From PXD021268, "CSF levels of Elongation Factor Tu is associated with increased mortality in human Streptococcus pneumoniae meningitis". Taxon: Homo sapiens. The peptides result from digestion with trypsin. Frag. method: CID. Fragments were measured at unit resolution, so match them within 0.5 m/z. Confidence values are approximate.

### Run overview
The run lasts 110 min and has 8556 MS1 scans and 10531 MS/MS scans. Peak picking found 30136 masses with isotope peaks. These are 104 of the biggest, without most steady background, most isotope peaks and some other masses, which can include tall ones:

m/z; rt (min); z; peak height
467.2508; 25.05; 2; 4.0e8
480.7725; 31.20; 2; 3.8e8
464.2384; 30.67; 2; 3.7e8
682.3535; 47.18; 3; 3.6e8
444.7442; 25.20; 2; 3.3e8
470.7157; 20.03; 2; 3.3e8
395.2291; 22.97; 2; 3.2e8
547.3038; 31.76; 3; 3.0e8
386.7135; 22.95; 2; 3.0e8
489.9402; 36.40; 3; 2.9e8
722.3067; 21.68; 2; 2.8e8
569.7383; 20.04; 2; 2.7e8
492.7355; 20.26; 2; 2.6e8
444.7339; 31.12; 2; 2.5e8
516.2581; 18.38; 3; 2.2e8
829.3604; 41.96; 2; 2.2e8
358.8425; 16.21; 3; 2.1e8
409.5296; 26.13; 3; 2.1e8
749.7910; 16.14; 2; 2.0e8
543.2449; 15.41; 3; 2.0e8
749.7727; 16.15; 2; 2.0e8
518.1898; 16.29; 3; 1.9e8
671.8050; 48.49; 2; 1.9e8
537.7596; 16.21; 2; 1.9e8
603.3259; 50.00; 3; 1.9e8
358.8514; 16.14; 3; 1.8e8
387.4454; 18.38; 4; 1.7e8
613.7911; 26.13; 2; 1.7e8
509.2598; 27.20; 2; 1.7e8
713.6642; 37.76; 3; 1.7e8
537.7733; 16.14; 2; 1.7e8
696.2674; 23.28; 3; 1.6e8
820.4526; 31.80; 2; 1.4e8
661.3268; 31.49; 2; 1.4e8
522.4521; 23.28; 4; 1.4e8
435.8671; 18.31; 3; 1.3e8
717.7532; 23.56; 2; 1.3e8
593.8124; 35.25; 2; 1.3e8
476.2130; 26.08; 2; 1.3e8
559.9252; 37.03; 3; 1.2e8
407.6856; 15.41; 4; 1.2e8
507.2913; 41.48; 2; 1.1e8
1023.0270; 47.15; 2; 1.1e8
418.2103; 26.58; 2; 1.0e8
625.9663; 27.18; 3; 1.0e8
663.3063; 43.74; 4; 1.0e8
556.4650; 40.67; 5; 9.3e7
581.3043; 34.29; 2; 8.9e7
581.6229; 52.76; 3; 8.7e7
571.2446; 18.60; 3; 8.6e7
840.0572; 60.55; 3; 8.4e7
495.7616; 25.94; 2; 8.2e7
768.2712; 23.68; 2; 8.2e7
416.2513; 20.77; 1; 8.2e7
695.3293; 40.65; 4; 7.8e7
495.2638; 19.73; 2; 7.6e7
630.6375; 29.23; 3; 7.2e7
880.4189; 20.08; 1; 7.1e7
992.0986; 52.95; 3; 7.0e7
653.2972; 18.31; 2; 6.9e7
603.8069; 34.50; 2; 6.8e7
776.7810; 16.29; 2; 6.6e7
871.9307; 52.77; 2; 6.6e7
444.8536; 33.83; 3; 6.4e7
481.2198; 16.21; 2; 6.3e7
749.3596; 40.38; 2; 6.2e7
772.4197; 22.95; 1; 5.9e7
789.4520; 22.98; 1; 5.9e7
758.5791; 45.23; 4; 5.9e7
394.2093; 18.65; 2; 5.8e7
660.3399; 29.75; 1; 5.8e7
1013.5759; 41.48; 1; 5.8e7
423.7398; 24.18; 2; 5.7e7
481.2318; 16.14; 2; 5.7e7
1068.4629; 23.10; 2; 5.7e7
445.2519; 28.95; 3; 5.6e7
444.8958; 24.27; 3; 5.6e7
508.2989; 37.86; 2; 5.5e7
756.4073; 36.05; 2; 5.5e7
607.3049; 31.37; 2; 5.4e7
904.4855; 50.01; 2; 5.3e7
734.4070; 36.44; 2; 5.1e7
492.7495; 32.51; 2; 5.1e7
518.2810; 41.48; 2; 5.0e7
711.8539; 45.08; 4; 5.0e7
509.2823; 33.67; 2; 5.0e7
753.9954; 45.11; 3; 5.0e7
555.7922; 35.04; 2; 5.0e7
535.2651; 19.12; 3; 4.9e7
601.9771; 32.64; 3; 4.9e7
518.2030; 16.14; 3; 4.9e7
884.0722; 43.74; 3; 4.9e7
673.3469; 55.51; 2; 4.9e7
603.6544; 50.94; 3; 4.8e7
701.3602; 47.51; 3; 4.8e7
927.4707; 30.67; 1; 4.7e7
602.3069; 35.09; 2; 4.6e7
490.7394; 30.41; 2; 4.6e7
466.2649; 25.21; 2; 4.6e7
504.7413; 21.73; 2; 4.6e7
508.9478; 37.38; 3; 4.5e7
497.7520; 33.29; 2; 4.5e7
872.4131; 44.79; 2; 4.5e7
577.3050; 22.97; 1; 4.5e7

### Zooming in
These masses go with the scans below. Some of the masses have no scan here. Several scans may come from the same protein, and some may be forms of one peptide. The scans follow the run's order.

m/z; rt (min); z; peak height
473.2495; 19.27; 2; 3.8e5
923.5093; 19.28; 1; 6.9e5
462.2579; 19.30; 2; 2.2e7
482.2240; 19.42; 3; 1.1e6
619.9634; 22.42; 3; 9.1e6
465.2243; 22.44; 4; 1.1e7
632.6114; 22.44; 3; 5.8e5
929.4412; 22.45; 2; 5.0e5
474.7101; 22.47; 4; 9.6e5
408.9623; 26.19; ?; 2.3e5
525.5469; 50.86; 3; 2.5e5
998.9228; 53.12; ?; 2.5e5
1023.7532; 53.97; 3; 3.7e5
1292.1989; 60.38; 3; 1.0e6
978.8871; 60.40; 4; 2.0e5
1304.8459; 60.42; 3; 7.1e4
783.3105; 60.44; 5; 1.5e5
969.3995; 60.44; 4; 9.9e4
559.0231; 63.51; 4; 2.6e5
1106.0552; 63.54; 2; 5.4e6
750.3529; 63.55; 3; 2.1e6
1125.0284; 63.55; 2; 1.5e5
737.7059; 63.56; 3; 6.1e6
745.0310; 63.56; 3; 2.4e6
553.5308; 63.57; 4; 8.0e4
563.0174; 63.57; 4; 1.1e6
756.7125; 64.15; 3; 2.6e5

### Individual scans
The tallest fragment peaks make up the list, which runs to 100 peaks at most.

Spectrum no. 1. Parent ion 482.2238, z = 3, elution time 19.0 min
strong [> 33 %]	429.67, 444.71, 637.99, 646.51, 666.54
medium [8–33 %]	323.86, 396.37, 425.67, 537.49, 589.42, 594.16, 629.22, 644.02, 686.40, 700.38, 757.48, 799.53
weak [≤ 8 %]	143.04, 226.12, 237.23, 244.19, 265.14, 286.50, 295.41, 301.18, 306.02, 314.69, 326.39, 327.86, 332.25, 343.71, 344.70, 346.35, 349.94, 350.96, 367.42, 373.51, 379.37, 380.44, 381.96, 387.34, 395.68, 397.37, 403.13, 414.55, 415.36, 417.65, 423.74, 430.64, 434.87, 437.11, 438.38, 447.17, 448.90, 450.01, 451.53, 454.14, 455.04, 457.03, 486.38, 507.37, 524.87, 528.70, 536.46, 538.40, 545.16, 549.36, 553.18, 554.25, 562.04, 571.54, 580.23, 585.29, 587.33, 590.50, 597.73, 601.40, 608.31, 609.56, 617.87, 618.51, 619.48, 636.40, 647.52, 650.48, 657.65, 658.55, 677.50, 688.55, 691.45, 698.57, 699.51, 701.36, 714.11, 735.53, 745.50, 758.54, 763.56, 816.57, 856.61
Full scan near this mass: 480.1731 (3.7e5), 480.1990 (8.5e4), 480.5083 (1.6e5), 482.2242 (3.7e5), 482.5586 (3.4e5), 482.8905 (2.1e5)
Proposed peptides:
  [Carbamidomethyl]-LPEC[Carbamidomethyl]EAVC[Carbamidomethyl]GKPK, 55%
  LPE[Carbamidomethyl]C[Carbamidomethyl]EAVC[Carbamidomethyl]GKPK, 15%
Too few site-determining ions to place the modification firmly.
Peaks accounted for (first sequence):
  637.99 y11++
  444.71 y8++
  429.67 y4+
  589.42 y5+
  537.49 b9++
  757.48 b6+
  629.22 y11-H2O++ or y11-NH3++
  686.40 b5+
  425.67 y11+++
  244.19 y2+
  688.55 y6+
  590.50 y5+ isotope
  430.64 y4+ isotope
  856.61 b7+
  758.54 b6+ isotope

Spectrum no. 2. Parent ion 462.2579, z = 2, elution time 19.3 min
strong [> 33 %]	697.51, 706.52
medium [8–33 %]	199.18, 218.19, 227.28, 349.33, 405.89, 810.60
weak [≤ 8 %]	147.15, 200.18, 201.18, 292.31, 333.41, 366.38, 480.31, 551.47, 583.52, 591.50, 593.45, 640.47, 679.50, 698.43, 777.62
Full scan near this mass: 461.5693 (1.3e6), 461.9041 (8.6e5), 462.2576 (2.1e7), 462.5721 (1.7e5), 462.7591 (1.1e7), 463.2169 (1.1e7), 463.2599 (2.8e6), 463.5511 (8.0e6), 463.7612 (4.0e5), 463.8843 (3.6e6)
Proposed peptides:
  ILGGHLDAK, 99%
Peaks accounted for:
  697.51 y7+
  706.52 b7+
  218.19 y2+
  405.89 y8++
  199.18 a2+
  810.60 y8+
  349.33 y7++
  227.28 b2+
  698.43 y7+ isotope
  679.50 y7-H2O+
  591.50 b6+
  777.62 b8+
  640.47 y6+
  292.31 y5++
  147.15 y1+
  583.52 y5+
  333.41 y3+

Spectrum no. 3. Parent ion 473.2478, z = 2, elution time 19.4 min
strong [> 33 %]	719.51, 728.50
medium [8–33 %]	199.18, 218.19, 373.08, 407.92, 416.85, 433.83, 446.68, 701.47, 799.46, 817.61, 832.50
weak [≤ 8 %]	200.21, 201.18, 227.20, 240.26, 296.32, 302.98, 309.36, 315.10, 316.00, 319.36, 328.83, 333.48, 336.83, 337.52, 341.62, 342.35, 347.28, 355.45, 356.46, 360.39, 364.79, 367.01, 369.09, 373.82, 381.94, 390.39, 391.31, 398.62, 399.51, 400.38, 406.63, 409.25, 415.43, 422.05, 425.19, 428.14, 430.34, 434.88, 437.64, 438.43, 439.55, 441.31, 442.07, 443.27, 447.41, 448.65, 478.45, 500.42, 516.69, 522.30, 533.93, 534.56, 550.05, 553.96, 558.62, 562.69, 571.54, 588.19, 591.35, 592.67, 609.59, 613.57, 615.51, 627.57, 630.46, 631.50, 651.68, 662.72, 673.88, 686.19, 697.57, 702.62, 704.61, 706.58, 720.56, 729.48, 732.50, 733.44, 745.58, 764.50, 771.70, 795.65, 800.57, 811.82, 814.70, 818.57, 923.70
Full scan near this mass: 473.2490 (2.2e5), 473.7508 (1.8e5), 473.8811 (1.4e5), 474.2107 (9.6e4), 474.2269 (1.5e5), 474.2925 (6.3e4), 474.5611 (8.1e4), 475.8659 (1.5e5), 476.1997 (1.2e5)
Relative to scan 2, the neutral mass is about 21.98 Da heavier. Recurring here: scan 2's b2+, b6+ and y2+. Moved by the same mass, divided by the ion's charge: that scan's b7+ to 728.50, b8+ to 799.46, y7+ to 719.51, y8+ to 832.50, y8++ to 416.85.
Proposed peptides:
  ILGGHLDAK with a sodium ion in place of a proton (+21.982 Da) (unlocalised), 90%
Peaks accounted for:
  728.50 b7+
  719.51 y7+
  218.19 y2+
  416.85 y8++
  799.46 b8+
  701.47 y7-H2O+
  199.18 a2+
  832.50 y8+
  407.92 y8-H2O++
  227.20 b2+
  591.35 b6+
  729.48 b7+ isotope
  720.56 y7+ isotope
  702.62 y7-H2O+ isotope
  800.57 b8+ isotope

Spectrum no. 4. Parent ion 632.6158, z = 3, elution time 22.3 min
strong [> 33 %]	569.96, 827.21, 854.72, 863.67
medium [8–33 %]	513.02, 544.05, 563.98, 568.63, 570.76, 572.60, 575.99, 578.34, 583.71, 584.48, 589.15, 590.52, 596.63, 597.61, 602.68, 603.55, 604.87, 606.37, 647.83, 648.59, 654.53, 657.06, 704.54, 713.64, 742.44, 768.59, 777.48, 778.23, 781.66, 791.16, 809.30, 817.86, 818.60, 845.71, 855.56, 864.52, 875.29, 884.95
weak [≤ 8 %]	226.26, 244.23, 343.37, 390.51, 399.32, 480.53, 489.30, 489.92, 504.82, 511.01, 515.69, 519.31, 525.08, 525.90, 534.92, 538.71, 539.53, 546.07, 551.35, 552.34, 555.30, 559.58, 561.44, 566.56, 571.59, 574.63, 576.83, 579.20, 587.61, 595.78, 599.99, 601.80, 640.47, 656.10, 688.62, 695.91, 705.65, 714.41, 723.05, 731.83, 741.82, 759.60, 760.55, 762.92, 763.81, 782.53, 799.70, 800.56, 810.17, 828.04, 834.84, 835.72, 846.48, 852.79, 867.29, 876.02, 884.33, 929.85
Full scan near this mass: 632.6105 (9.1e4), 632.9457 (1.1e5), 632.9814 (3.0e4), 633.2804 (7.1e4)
Proposed peptides:
  AVGDKLPEC[Carbamidomethyl]EAVC[Carbamidomethyl]GKPK + a potassium ion in place of a proton (+37.956 Da) (site open), 90%
Peaks accounted for:
  863.67 y15++
  827.21 b15++
  777.48 y13++
  713.64 y12++
  604.87 b11++
  817.86 b15-H2O++
  657.06 y11++
  584.48 b6+
  589.15 y5+
  742.44 y7-NH3+
  875.29 b16++
  654.53 b12++
  244.23 y2+

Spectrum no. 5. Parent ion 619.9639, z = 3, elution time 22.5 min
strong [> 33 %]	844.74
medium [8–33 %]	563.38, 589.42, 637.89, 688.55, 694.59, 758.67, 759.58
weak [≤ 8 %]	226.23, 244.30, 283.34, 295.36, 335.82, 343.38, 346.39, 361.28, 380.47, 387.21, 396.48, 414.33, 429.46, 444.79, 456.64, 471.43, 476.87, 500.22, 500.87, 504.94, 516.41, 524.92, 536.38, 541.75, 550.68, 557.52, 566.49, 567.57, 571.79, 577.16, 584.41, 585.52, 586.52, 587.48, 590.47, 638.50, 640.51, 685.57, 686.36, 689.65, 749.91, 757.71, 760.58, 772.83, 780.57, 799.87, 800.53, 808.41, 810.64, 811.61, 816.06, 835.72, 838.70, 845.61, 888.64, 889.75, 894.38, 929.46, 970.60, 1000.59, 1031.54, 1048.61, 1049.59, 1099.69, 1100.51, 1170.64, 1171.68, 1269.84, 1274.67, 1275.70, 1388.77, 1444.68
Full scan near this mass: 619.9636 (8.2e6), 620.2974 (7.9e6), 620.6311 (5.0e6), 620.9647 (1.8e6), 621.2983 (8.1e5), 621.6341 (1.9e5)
Compared with scan 4, the neutral mass is about 37.96 Da lighter. Shared peaks include scan 4's b6+, y2+ and y5+. Shifted by that mass, divided by the ion's charge: scan 4's y11++ to 637.89, y12++ to 694.59, y13++ to 758.67, y15++ to 844.74.
Proposed peptides:
  AVGDKLPEC[Carbamidomethyl]EAVC[Carbamidomethyl]GKPK, 99%
Peaks accounted for:
  844.74 y15++
  589.42 y5+
  688.55 y6+
  758.67 y13++
  694.59 y12++
  759.58 y7+
  637.89 y11++
  563.38 y15+++
  1274.67 y11+
  835.72 y15-H2O++
  584.41 b6+
  524.92 y9++
  590.47 y5+ isotope
  550.68 b10++
  1275.70 y11+ isotope
  585.52 b6+ isotope
  429.46 y4+
  244.30 y2+
  1269.84 b12+
  760.58 y7+ isotope
  816.06 y14++
  566.49 b6-H2O+
  1031.54 y9-NH3+
  1048.61 y9+
  1099.69 b10+
  689.65 y6+ isotope
  888.64 y8+
  1049.59 y9+ isotope
  970.60 b9+

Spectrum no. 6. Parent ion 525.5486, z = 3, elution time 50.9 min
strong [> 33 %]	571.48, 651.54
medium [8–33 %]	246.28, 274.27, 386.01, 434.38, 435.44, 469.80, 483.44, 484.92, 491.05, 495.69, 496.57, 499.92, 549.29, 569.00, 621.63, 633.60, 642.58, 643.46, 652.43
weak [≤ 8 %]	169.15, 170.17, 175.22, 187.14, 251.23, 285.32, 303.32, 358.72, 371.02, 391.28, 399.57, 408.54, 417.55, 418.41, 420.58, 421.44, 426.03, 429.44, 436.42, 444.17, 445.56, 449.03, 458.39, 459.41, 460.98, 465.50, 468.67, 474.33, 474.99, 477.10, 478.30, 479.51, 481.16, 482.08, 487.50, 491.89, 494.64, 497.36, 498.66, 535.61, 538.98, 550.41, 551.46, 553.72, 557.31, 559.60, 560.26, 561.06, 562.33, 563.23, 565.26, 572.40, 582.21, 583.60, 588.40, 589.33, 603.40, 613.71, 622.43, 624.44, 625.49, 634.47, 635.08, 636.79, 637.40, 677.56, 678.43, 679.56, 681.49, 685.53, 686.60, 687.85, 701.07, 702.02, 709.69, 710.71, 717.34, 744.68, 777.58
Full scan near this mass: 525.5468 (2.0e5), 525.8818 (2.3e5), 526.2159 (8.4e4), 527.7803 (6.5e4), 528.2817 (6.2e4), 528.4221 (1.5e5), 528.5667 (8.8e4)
Proposed peptides: none found

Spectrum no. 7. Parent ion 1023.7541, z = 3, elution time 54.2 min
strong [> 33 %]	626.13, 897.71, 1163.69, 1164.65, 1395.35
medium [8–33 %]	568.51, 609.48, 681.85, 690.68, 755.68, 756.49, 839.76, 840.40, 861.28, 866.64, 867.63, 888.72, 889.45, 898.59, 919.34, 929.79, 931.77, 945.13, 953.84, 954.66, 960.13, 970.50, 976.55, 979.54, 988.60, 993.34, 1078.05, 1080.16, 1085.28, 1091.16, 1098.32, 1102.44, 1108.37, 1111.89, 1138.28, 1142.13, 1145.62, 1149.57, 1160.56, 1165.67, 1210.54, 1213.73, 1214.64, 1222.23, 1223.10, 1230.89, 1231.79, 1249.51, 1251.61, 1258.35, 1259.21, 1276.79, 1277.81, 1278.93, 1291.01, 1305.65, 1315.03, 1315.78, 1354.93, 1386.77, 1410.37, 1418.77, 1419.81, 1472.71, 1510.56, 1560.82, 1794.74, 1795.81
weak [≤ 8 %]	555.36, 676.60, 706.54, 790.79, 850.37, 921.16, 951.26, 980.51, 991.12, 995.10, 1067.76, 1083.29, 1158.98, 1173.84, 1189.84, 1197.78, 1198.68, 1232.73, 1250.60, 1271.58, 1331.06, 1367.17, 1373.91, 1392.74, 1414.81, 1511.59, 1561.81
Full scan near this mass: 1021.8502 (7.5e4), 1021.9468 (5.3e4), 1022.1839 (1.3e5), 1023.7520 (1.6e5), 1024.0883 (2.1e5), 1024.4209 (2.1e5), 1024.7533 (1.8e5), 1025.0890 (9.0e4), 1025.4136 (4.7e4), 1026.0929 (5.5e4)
Proposed peptides:
  TAGTSGC[Carbamidomethyl]SKESLAYSESEWGPSLDDYDR isolated at M+1, 45%
Peaks accounted for:
  626.13 b13++
  979.54 b10+
  850.37 b9+

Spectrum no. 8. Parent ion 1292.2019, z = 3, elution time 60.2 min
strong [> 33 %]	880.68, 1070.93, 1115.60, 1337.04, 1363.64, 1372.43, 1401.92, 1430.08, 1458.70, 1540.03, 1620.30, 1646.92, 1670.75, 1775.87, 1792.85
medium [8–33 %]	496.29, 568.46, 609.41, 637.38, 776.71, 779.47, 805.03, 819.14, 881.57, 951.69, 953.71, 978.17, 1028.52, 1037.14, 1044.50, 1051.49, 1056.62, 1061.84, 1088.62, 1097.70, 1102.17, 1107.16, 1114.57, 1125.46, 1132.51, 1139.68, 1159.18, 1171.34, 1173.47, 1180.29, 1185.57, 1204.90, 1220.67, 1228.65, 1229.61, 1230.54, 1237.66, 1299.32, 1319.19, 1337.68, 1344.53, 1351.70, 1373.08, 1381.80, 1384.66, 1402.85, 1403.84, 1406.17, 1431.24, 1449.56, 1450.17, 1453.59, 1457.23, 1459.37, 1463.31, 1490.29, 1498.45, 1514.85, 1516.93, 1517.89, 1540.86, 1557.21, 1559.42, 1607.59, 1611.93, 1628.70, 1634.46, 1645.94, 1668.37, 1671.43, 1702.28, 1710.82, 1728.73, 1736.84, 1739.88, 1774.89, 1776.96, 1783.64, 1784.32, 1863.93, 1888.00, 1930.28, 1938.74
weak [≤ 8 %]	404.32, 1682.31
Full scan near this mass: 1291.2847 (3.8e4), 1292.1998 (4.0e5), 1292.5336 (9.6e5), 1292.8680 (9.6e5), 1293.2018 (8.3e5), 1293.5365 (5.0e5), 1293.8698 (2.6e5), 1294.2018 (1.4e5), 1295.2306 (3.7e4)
Proposed peptides:
  YQEDTC[Carbamidomethyl]YGDAGSAFAVHDLEEDTWYATGILSFDK, 99%
Peaks accounted for:
  1372.43 y25++
  1540.03 y28++
  1115.60 b20++
  1337.04 y24++
  1401.92 y12+
  1070.93 y18++
  880.68 y8+
  1430.08 y26++
  1402.85 y12+ isotope
  1114.57 b9-H2O+ or y10+
  951.69 y9+
  1645.94 y14+
  1774.89 y15+
  496.29 y4+
  1498.45 b26++
  1180.29 b21++
  1516.93 y13+
  637.38 b5+
  609.41 y5+ or a5+
  1517.89 y13+ isotope
  1132.51 b9+
  881.57 y8+ isotope
  1888.00 y16+
  1185.57 b10-H2O+
  1171.34 b21-H2O++
  779.47 y7+ or b6-H2O+
  1097.70 y10-NH3+
  1237.66 b22++
  404.32 b3-NH3+

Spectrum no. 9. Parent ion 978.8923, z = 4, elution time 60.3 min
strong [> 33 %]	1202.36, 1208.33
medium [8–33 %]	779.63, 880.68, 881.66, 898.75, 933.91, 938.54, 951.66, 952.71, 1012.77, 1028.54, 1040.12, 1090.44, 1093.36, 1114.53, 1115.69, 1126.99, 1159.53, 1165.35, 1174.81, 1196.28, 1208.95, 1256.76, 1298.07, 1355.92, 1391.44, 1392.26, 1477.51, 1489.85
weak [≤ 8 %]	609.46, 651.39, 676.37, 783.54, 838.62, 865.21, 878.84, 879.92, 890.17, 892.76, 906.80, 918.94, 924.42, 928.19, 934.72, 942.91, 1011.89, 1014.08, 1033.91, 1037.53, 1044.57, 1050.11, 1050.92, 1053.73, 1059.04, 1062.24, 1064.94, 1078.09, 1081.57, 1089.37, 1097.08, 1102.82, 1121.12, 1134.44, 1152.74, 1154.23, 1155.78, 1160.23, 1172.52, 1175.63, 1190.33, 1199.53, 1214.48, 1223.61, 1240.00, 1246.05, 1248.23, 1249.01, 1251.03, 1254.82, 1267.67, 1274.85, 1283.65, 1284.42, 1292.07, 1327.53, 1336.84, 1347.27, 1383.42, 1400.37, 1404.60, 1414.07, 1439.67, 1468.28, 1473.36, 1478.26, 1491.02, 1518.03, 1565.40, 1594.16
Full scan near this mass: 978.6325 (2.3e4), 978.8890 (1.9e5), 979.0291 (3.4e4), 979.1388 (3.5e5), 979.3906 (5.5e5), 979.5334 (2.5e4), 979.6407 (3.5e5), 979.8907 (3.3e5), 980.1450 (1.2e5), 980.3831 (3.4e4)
Compared with scan 8, this peptide measures about 37.96 Da heavier. The peaks in common include scan 8's y8+ and y9+. Moved by the same mass, divided by the ion's charge: scan 8's b22++ to 1256.76, y24++ to 1355.92.
Proposed peptides:
  YQEDTC[Carbamidomethyl]YGDAGSAFAVHDLEEDTWYATGILSFDK, carrying a potassium ion in place of a proton (+37.956 Da) at an undetermined site, 90%
Peaks accounted for:
  1208.33 y32+++
  951.66 y9+
  880.68 y8+
  1114.53 b9-H2O+ or y10+
  779.63 y7+
  1256.76 b22++
  952.71 y9+ isotope
  1174.81 y20++
  1355.92 y24++
  881.66 y8+ isotope
  1477.51 y27++
  1391.44 y25++ or b24-H2O++
  1298.07 b23-H2O++
  609.46 y5+

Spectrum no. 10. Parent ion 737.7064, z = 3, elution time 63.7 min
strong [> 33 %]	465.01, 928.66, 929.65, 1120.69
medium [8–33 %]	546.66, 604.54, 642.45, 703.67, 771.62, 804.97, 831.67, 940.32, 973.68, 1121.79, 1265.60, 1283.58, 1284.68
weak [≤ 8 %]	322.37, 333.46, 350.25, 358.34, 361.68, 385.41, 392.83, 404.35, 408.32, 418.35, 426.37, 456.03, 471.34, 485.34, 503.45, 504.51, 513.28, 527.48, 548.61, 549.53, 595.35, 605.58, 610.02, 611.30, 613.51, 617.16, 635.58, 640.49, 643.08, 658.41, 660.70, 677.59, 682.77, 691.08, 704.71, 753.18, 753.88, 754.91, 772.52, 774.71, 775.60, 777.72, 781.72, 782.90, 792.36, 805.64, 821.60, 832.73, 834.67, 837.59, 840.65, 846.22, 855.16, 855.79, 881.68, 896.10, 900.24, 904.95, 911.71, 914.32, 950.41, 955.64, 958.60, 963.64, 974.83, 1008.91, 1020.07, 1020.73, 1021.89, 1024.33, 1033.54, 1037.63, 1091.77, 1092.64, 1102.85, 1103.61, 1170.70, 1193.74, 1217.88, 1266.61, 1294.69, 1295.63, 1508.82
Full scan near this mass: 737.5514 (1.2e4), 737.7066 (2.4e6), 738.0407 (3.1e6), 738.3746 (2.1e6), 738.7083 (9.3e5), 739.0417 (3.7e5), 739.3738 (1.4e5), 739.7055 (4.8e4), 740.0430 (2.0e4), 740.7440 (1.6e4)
Proposed peptides:
  ATLVC[Carbamidomethyl]LISDFYPGAVTVAWK, 99%
Peaks accounted for:
  465.01 y9++
  928.66 y9+
  929.65 y9+ isotope
  1120.69 b10+
  831.67 y8+
  940.32 b18++
  1121.79 b10+ isotope
  546.66 y10++
  771.62 b7+
  703.67 y6+
  642.45 b11++
  604.54 y5+
  973.68 b9+
  914.32 y16++
  1091.77 y10+
  832.73 y8+ isotope
  333.46 y2+
  677.59 y12++
  774.71 y7+
  704.71 y6+ isotope
  640.49 b6-H2O+
  855.16 b16++
  1092.64 y10+ isotope
  691.08 b12++
  974.83 b9+ isotope
  385.41 b4+
  840.65 b8-H2O+
  404.35 y3+
  772.52 b7+ isotope
  955.64 b9-H2O+
  503.45 y4+
  527.48 b5-H2O+
  605.58 y5+ isotope
  775.60 y7+ isotope

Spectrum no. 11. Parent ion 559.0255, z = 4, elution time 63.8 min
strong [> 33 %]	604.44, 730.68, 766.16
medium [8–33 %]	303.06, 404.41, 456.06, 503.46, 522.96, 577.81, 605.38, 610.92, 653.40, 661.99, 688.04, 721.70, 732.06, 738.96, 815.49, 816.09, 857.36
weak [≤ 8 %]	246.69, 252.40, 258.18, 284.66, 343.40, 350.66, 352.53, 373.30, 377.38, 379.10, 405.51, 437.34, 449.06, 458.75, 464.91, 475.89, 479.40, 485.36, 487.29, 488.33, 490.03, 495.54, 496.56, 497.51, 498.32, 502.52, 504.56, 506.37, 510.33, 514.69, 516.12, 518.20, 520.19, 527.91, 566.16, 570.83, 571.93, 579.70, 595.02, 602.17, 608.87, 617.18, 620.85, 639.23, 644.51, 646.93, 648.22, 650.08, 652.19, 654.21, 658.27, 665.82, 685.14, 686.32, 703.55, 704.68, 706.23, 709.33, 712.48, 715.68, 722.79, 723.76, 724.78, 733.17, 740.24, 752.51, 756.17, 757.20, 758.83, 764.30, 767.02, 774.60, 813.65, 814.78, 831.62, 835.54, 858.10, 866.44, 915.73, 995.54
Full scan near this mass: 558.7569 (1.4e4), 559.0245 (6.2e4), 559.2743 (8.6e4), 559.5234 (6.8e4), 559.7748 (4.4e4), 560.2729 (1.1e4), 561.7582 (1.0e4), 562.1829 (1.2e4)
Relative to scan 10, this peptide measures about 21.98 Da heavier. Shared peaks include scan 10's y3+, y4+, y5+, y6+, y7+ and y8+. Shifted by that mass, divided by the ion's charge: scan 10's b9+ to 995.54, b11++ to 653.40.
Proposed peptides:
  ATLVC[Carbamidomethyl]LISDFYPGAVTVAWK with a sodium ion in place of a proton (+21.982 Da) (unlocalised), 90%
Peaks accounted for:
  766.16 b14++
  604.44 y5+
  730.68 b13++
  503.46 y4+
  857.36 b16-H2O++
  815.49 b15++
  732.06 y13++
  404.41 y3+
  721.70 b13-H2O++
  653.40 b11++
  605.38 y5+ isotope
  303.06 y5++
  703.55 y6+
  504.56 y4+ isotope
  995.54 b9+
  774.60 y7+
  831.62 y8+

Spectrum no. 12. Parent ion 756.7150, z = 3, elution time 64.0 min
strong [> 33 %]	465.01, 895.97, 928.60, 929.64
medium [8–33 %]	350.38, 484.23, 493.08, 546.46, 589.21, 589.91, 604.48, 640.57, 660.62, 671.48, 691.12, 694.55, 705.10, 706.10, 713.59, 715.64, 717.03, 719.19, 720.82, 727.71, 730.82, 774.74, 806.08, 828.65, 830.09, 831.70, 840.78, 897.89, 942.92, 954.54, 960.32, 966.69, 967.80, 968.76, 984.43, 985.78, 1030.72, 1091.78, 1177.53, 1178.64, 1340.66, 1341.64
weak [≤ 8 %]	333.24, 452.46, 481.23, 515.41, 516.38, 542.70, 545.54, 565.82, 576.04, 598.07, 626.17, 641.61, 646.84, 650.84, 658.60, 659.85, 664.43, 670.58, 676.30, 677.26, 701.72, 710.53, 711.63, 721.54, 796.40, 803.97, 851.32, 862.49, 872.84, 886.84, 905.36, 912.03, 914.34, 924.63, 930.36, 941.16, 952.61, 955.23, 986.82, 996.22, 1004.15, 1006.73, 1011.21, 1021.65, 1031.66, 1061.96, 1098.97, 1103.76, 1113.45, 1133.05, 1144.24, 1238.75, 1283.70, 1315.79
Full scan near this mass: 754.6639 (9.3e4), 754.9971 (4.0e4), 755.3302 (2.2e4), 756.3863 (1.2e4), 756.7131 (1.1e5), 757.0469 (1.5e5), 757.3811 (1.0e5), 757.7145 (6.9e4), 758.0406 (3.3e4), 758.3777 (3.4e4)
Proposed peptides: unknown

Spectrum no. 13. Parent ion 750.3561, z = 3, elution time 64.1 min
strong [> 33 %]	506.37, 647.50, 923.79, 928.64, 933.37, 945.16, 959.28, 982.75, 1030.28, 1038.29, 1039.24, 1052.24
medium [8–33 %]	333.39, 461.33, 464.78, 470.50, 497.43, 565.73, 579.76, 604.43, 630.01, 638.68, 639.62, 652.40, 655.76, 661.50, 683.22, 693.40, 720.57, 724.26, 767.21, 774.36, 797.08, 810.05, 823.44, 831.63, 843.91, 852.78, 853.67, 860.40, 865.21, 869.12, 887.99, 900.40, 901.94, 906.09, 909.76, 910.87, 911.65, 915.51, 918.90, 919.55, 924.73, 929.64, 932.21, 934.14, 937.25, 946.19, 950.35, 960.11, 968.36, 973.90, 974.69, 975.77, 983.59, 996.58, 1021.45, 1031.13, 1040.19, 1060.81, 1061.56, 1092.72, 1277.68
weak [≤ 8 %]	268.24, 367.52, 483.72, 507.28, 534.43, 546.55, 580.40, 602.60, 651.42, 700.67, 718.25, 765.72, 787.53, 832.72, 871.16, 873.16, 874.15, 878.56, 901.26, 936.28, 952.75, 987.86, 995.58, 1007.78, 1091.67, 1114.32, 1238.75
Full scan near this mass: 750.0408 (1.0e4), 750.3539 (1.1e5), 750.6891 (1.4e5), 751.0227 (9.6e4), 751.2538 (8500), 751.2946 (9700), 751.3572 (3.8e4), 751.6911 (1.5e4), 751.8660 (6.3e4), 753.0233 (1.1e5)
Against scan 10, this peptide measures about 37.95 Da heavier. Shared peaks include scan 10's y2+, y5+, y7+, y8+, y9+, y10+ and y10++. Moved by the same mass, divided by the ion's charge: that scan's b11++ to 661.50, b16++ to 874.15, b18++ to 959.28, y16++ to 933.37.
Proposed peptides:
  ATLVC[Carbamidomethyl]LISDFYPGAVTVAWK with a potassium ion in place of a proton (+37.956 Da) (unlocalised), 90%
Peaks accounted for:
  959.28 b18++
  982.75 y17++
  506.37 b9++
  933.37 y16++
  1039.24 y18++
  928.64 y9+
  923.79 b17++
  1052.24 b19++
  831.63 y8+
  852.78 y15++
  661.50 b11++
  929.64 y9+ isotope
  774.36 y7+
  579.76 b10++
  604.43 y5+
  333.39 y2+
  652.40 b11-H2O++
  823.44 b15++
  1091.67 y10+
  874.15 b16++
  787.53 y14-H2O++
  1238.75 y11+
  268.24 b3-H2O+
  832.72 y8+ isotope
  546.55 y10++

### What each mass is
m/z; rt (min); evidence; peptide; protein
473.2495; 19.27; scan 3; ILGGHLDAK with a sodium ion in place of a proton (+21.982 Da); the site is not settled; HP (or a close relative)
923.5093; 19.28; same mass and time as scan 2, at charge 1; ILGGHLDAK; HP (or a close relative)
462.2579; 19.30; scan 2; ILGGHLDAK; HP (or a close relative)
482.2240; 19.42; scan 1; [Carbamidomethyl]-LPEC[Carbamidomethyl]EAVC[Carbamidomethyl]GKPK (uncertain); HP (or a close relative), if the peptide is right
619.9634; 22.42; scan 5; AVGDKLPEC[Carbamidomethyl]EAVC[Carbamidomethyl]GKPK; HP (or a close relative)
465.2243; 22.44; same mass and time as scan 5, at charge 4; AVGDKLPEC[Carbamidomethyl]EAVC[Carbamidomethyl]GKPK; HP (or a close relative)
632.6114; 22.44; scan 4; AVGDKLPEC[Carbamidomethyl]EAVC[Carbamidomethyl]GKPK with a potassium ion in place of a proton (+37.956 Da); the site is not settled; HP (or a close relative)
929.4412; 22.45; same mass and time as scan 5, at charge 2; AVGDKLPEC[Carbamidomethyl]EAVC[Carbamidomethyl]GKPK; HP (or a close relative)
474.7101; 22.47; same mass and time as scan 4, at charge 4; AVGDKLPEC[Carbamidomethyl]EAVC[Carbamidomethyl]GKPK + a potassium ion in place of a proton (+37.956 Da) (site open); HP (or a close relative)
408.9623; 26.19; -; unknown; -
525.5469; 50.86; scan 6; unknown; -
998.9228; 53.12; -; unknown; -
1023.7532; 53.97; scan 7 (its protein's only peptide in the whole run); TAGTSGC[Carbamidomethyl]SKESLAYSESEWGPSLDDYDR isolated at M+1 (only a guess); PAK5, if the peptide is right (rests on one peptide)
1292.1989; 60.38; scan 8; YQEDTC[Carbamidomethyl]YGDAGSAFAVHDLEEDTWYATGILSFDK; HP
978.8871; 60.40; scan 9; YQEDTC[Carbamidomethyl]YGDAGSAFAVHDLEEDTWYATGILSFDK + a potassium ion in place of a proton (+37.956 Da) (site open); HP
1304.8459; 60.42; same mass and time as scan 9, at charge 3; YQEDTC[Carbamidomethyl]YGDAGSAFAVHDLEEDTWYATGILSFDK, carrying a potassium ion in place of a proton (+37.956 Da) at an undetermined site; HP
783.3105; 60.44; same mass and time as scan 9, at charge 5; YQEDTC[Carbamidomethyl]YGDAGSAFAVHDLEEDTWYATGILSFDK and a potassium ion in place of a proton (+37.956 Da), position not fixed by the fragments; HP
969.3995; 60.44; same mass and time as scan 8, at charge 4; YQEDTC[Carbamidomethyl]YGDAGSAFAVHDLEEDTWYATGILSFDK; HP
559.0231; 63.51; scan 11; ATLVC[Carbamidomethyl]LISDFYPGAVTVAWK, carrying a sodium ion in place of a proton (+21.982 Da) at an undetermined site; Immunoglobulin lambda-1 light chain (P0DOX8) (or a close relative)
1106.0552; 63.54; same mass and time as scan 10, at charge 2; ATLVC[Carbamidomethyl]LISDFYPGAVTVAWK; Immunoglobulin lambda-1 light chain (P0DOX8) (or a close relative)
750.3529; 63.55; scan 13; ATLVC[Carbamidomethyl]LISDFYPGAVTVAWK with a potassium ion in place of a proton (+37.956 Da) (unlocalised); Immunoglobulin lambda-1 light chain (P0DOX8) (or a close relative)
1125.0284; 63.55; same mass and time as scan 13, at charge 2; ATLVC[Carbamidomethyl]LISDFYPGAVTVAWK with a potassium ion in place of a proton (+37.956 Da); the site is not settled; Immunoglobulin lambda-1 light chain (P0DOX8) (or a close relative)
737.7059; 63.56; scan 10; ATLVC[Carbamidomethyl]LISDFYPGAVTVAWK; Immunoglobulin lambda-1 light chain (P0DOX8) (or a close relative)
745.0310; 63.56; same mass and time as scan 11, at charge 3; ATLVC[Carbamidomethyl]LISDFYPGAVTVAWK + a sodium ion in place of a proton (+21.982 Da) (site open); Immunoglobulin lambda-1 light chain (P0DOX8) (or a close relative)
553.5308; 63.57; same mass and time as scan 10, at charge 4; ATLVC[Carbamidomethyl]LISDFYPGAVTVAWK; Immunoglobulin lambda-1 light chain (P0DOX8) (or a close relative)
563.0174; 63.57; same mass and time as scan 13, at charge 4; ATLVC[Carbamidomethyl]LISDFYPGAVTVAWK plus a potassium ion in place of a proton (+37.956 Da), site not determined; Immunoglobulin lambda-1 light chain (P0DOX8) (or a close relative)
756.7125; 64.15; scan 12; unknown; -

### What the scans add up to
- Scans 2, 3, 4, 5, 8 and 9: 3 peptides of Haptoglobin (HP, P00738). These scans cover residues 137-153, 162-170 and 346-379 of its 406 residues. 2 of the peptides could also come from a close relative. Scan 1 may belong here too.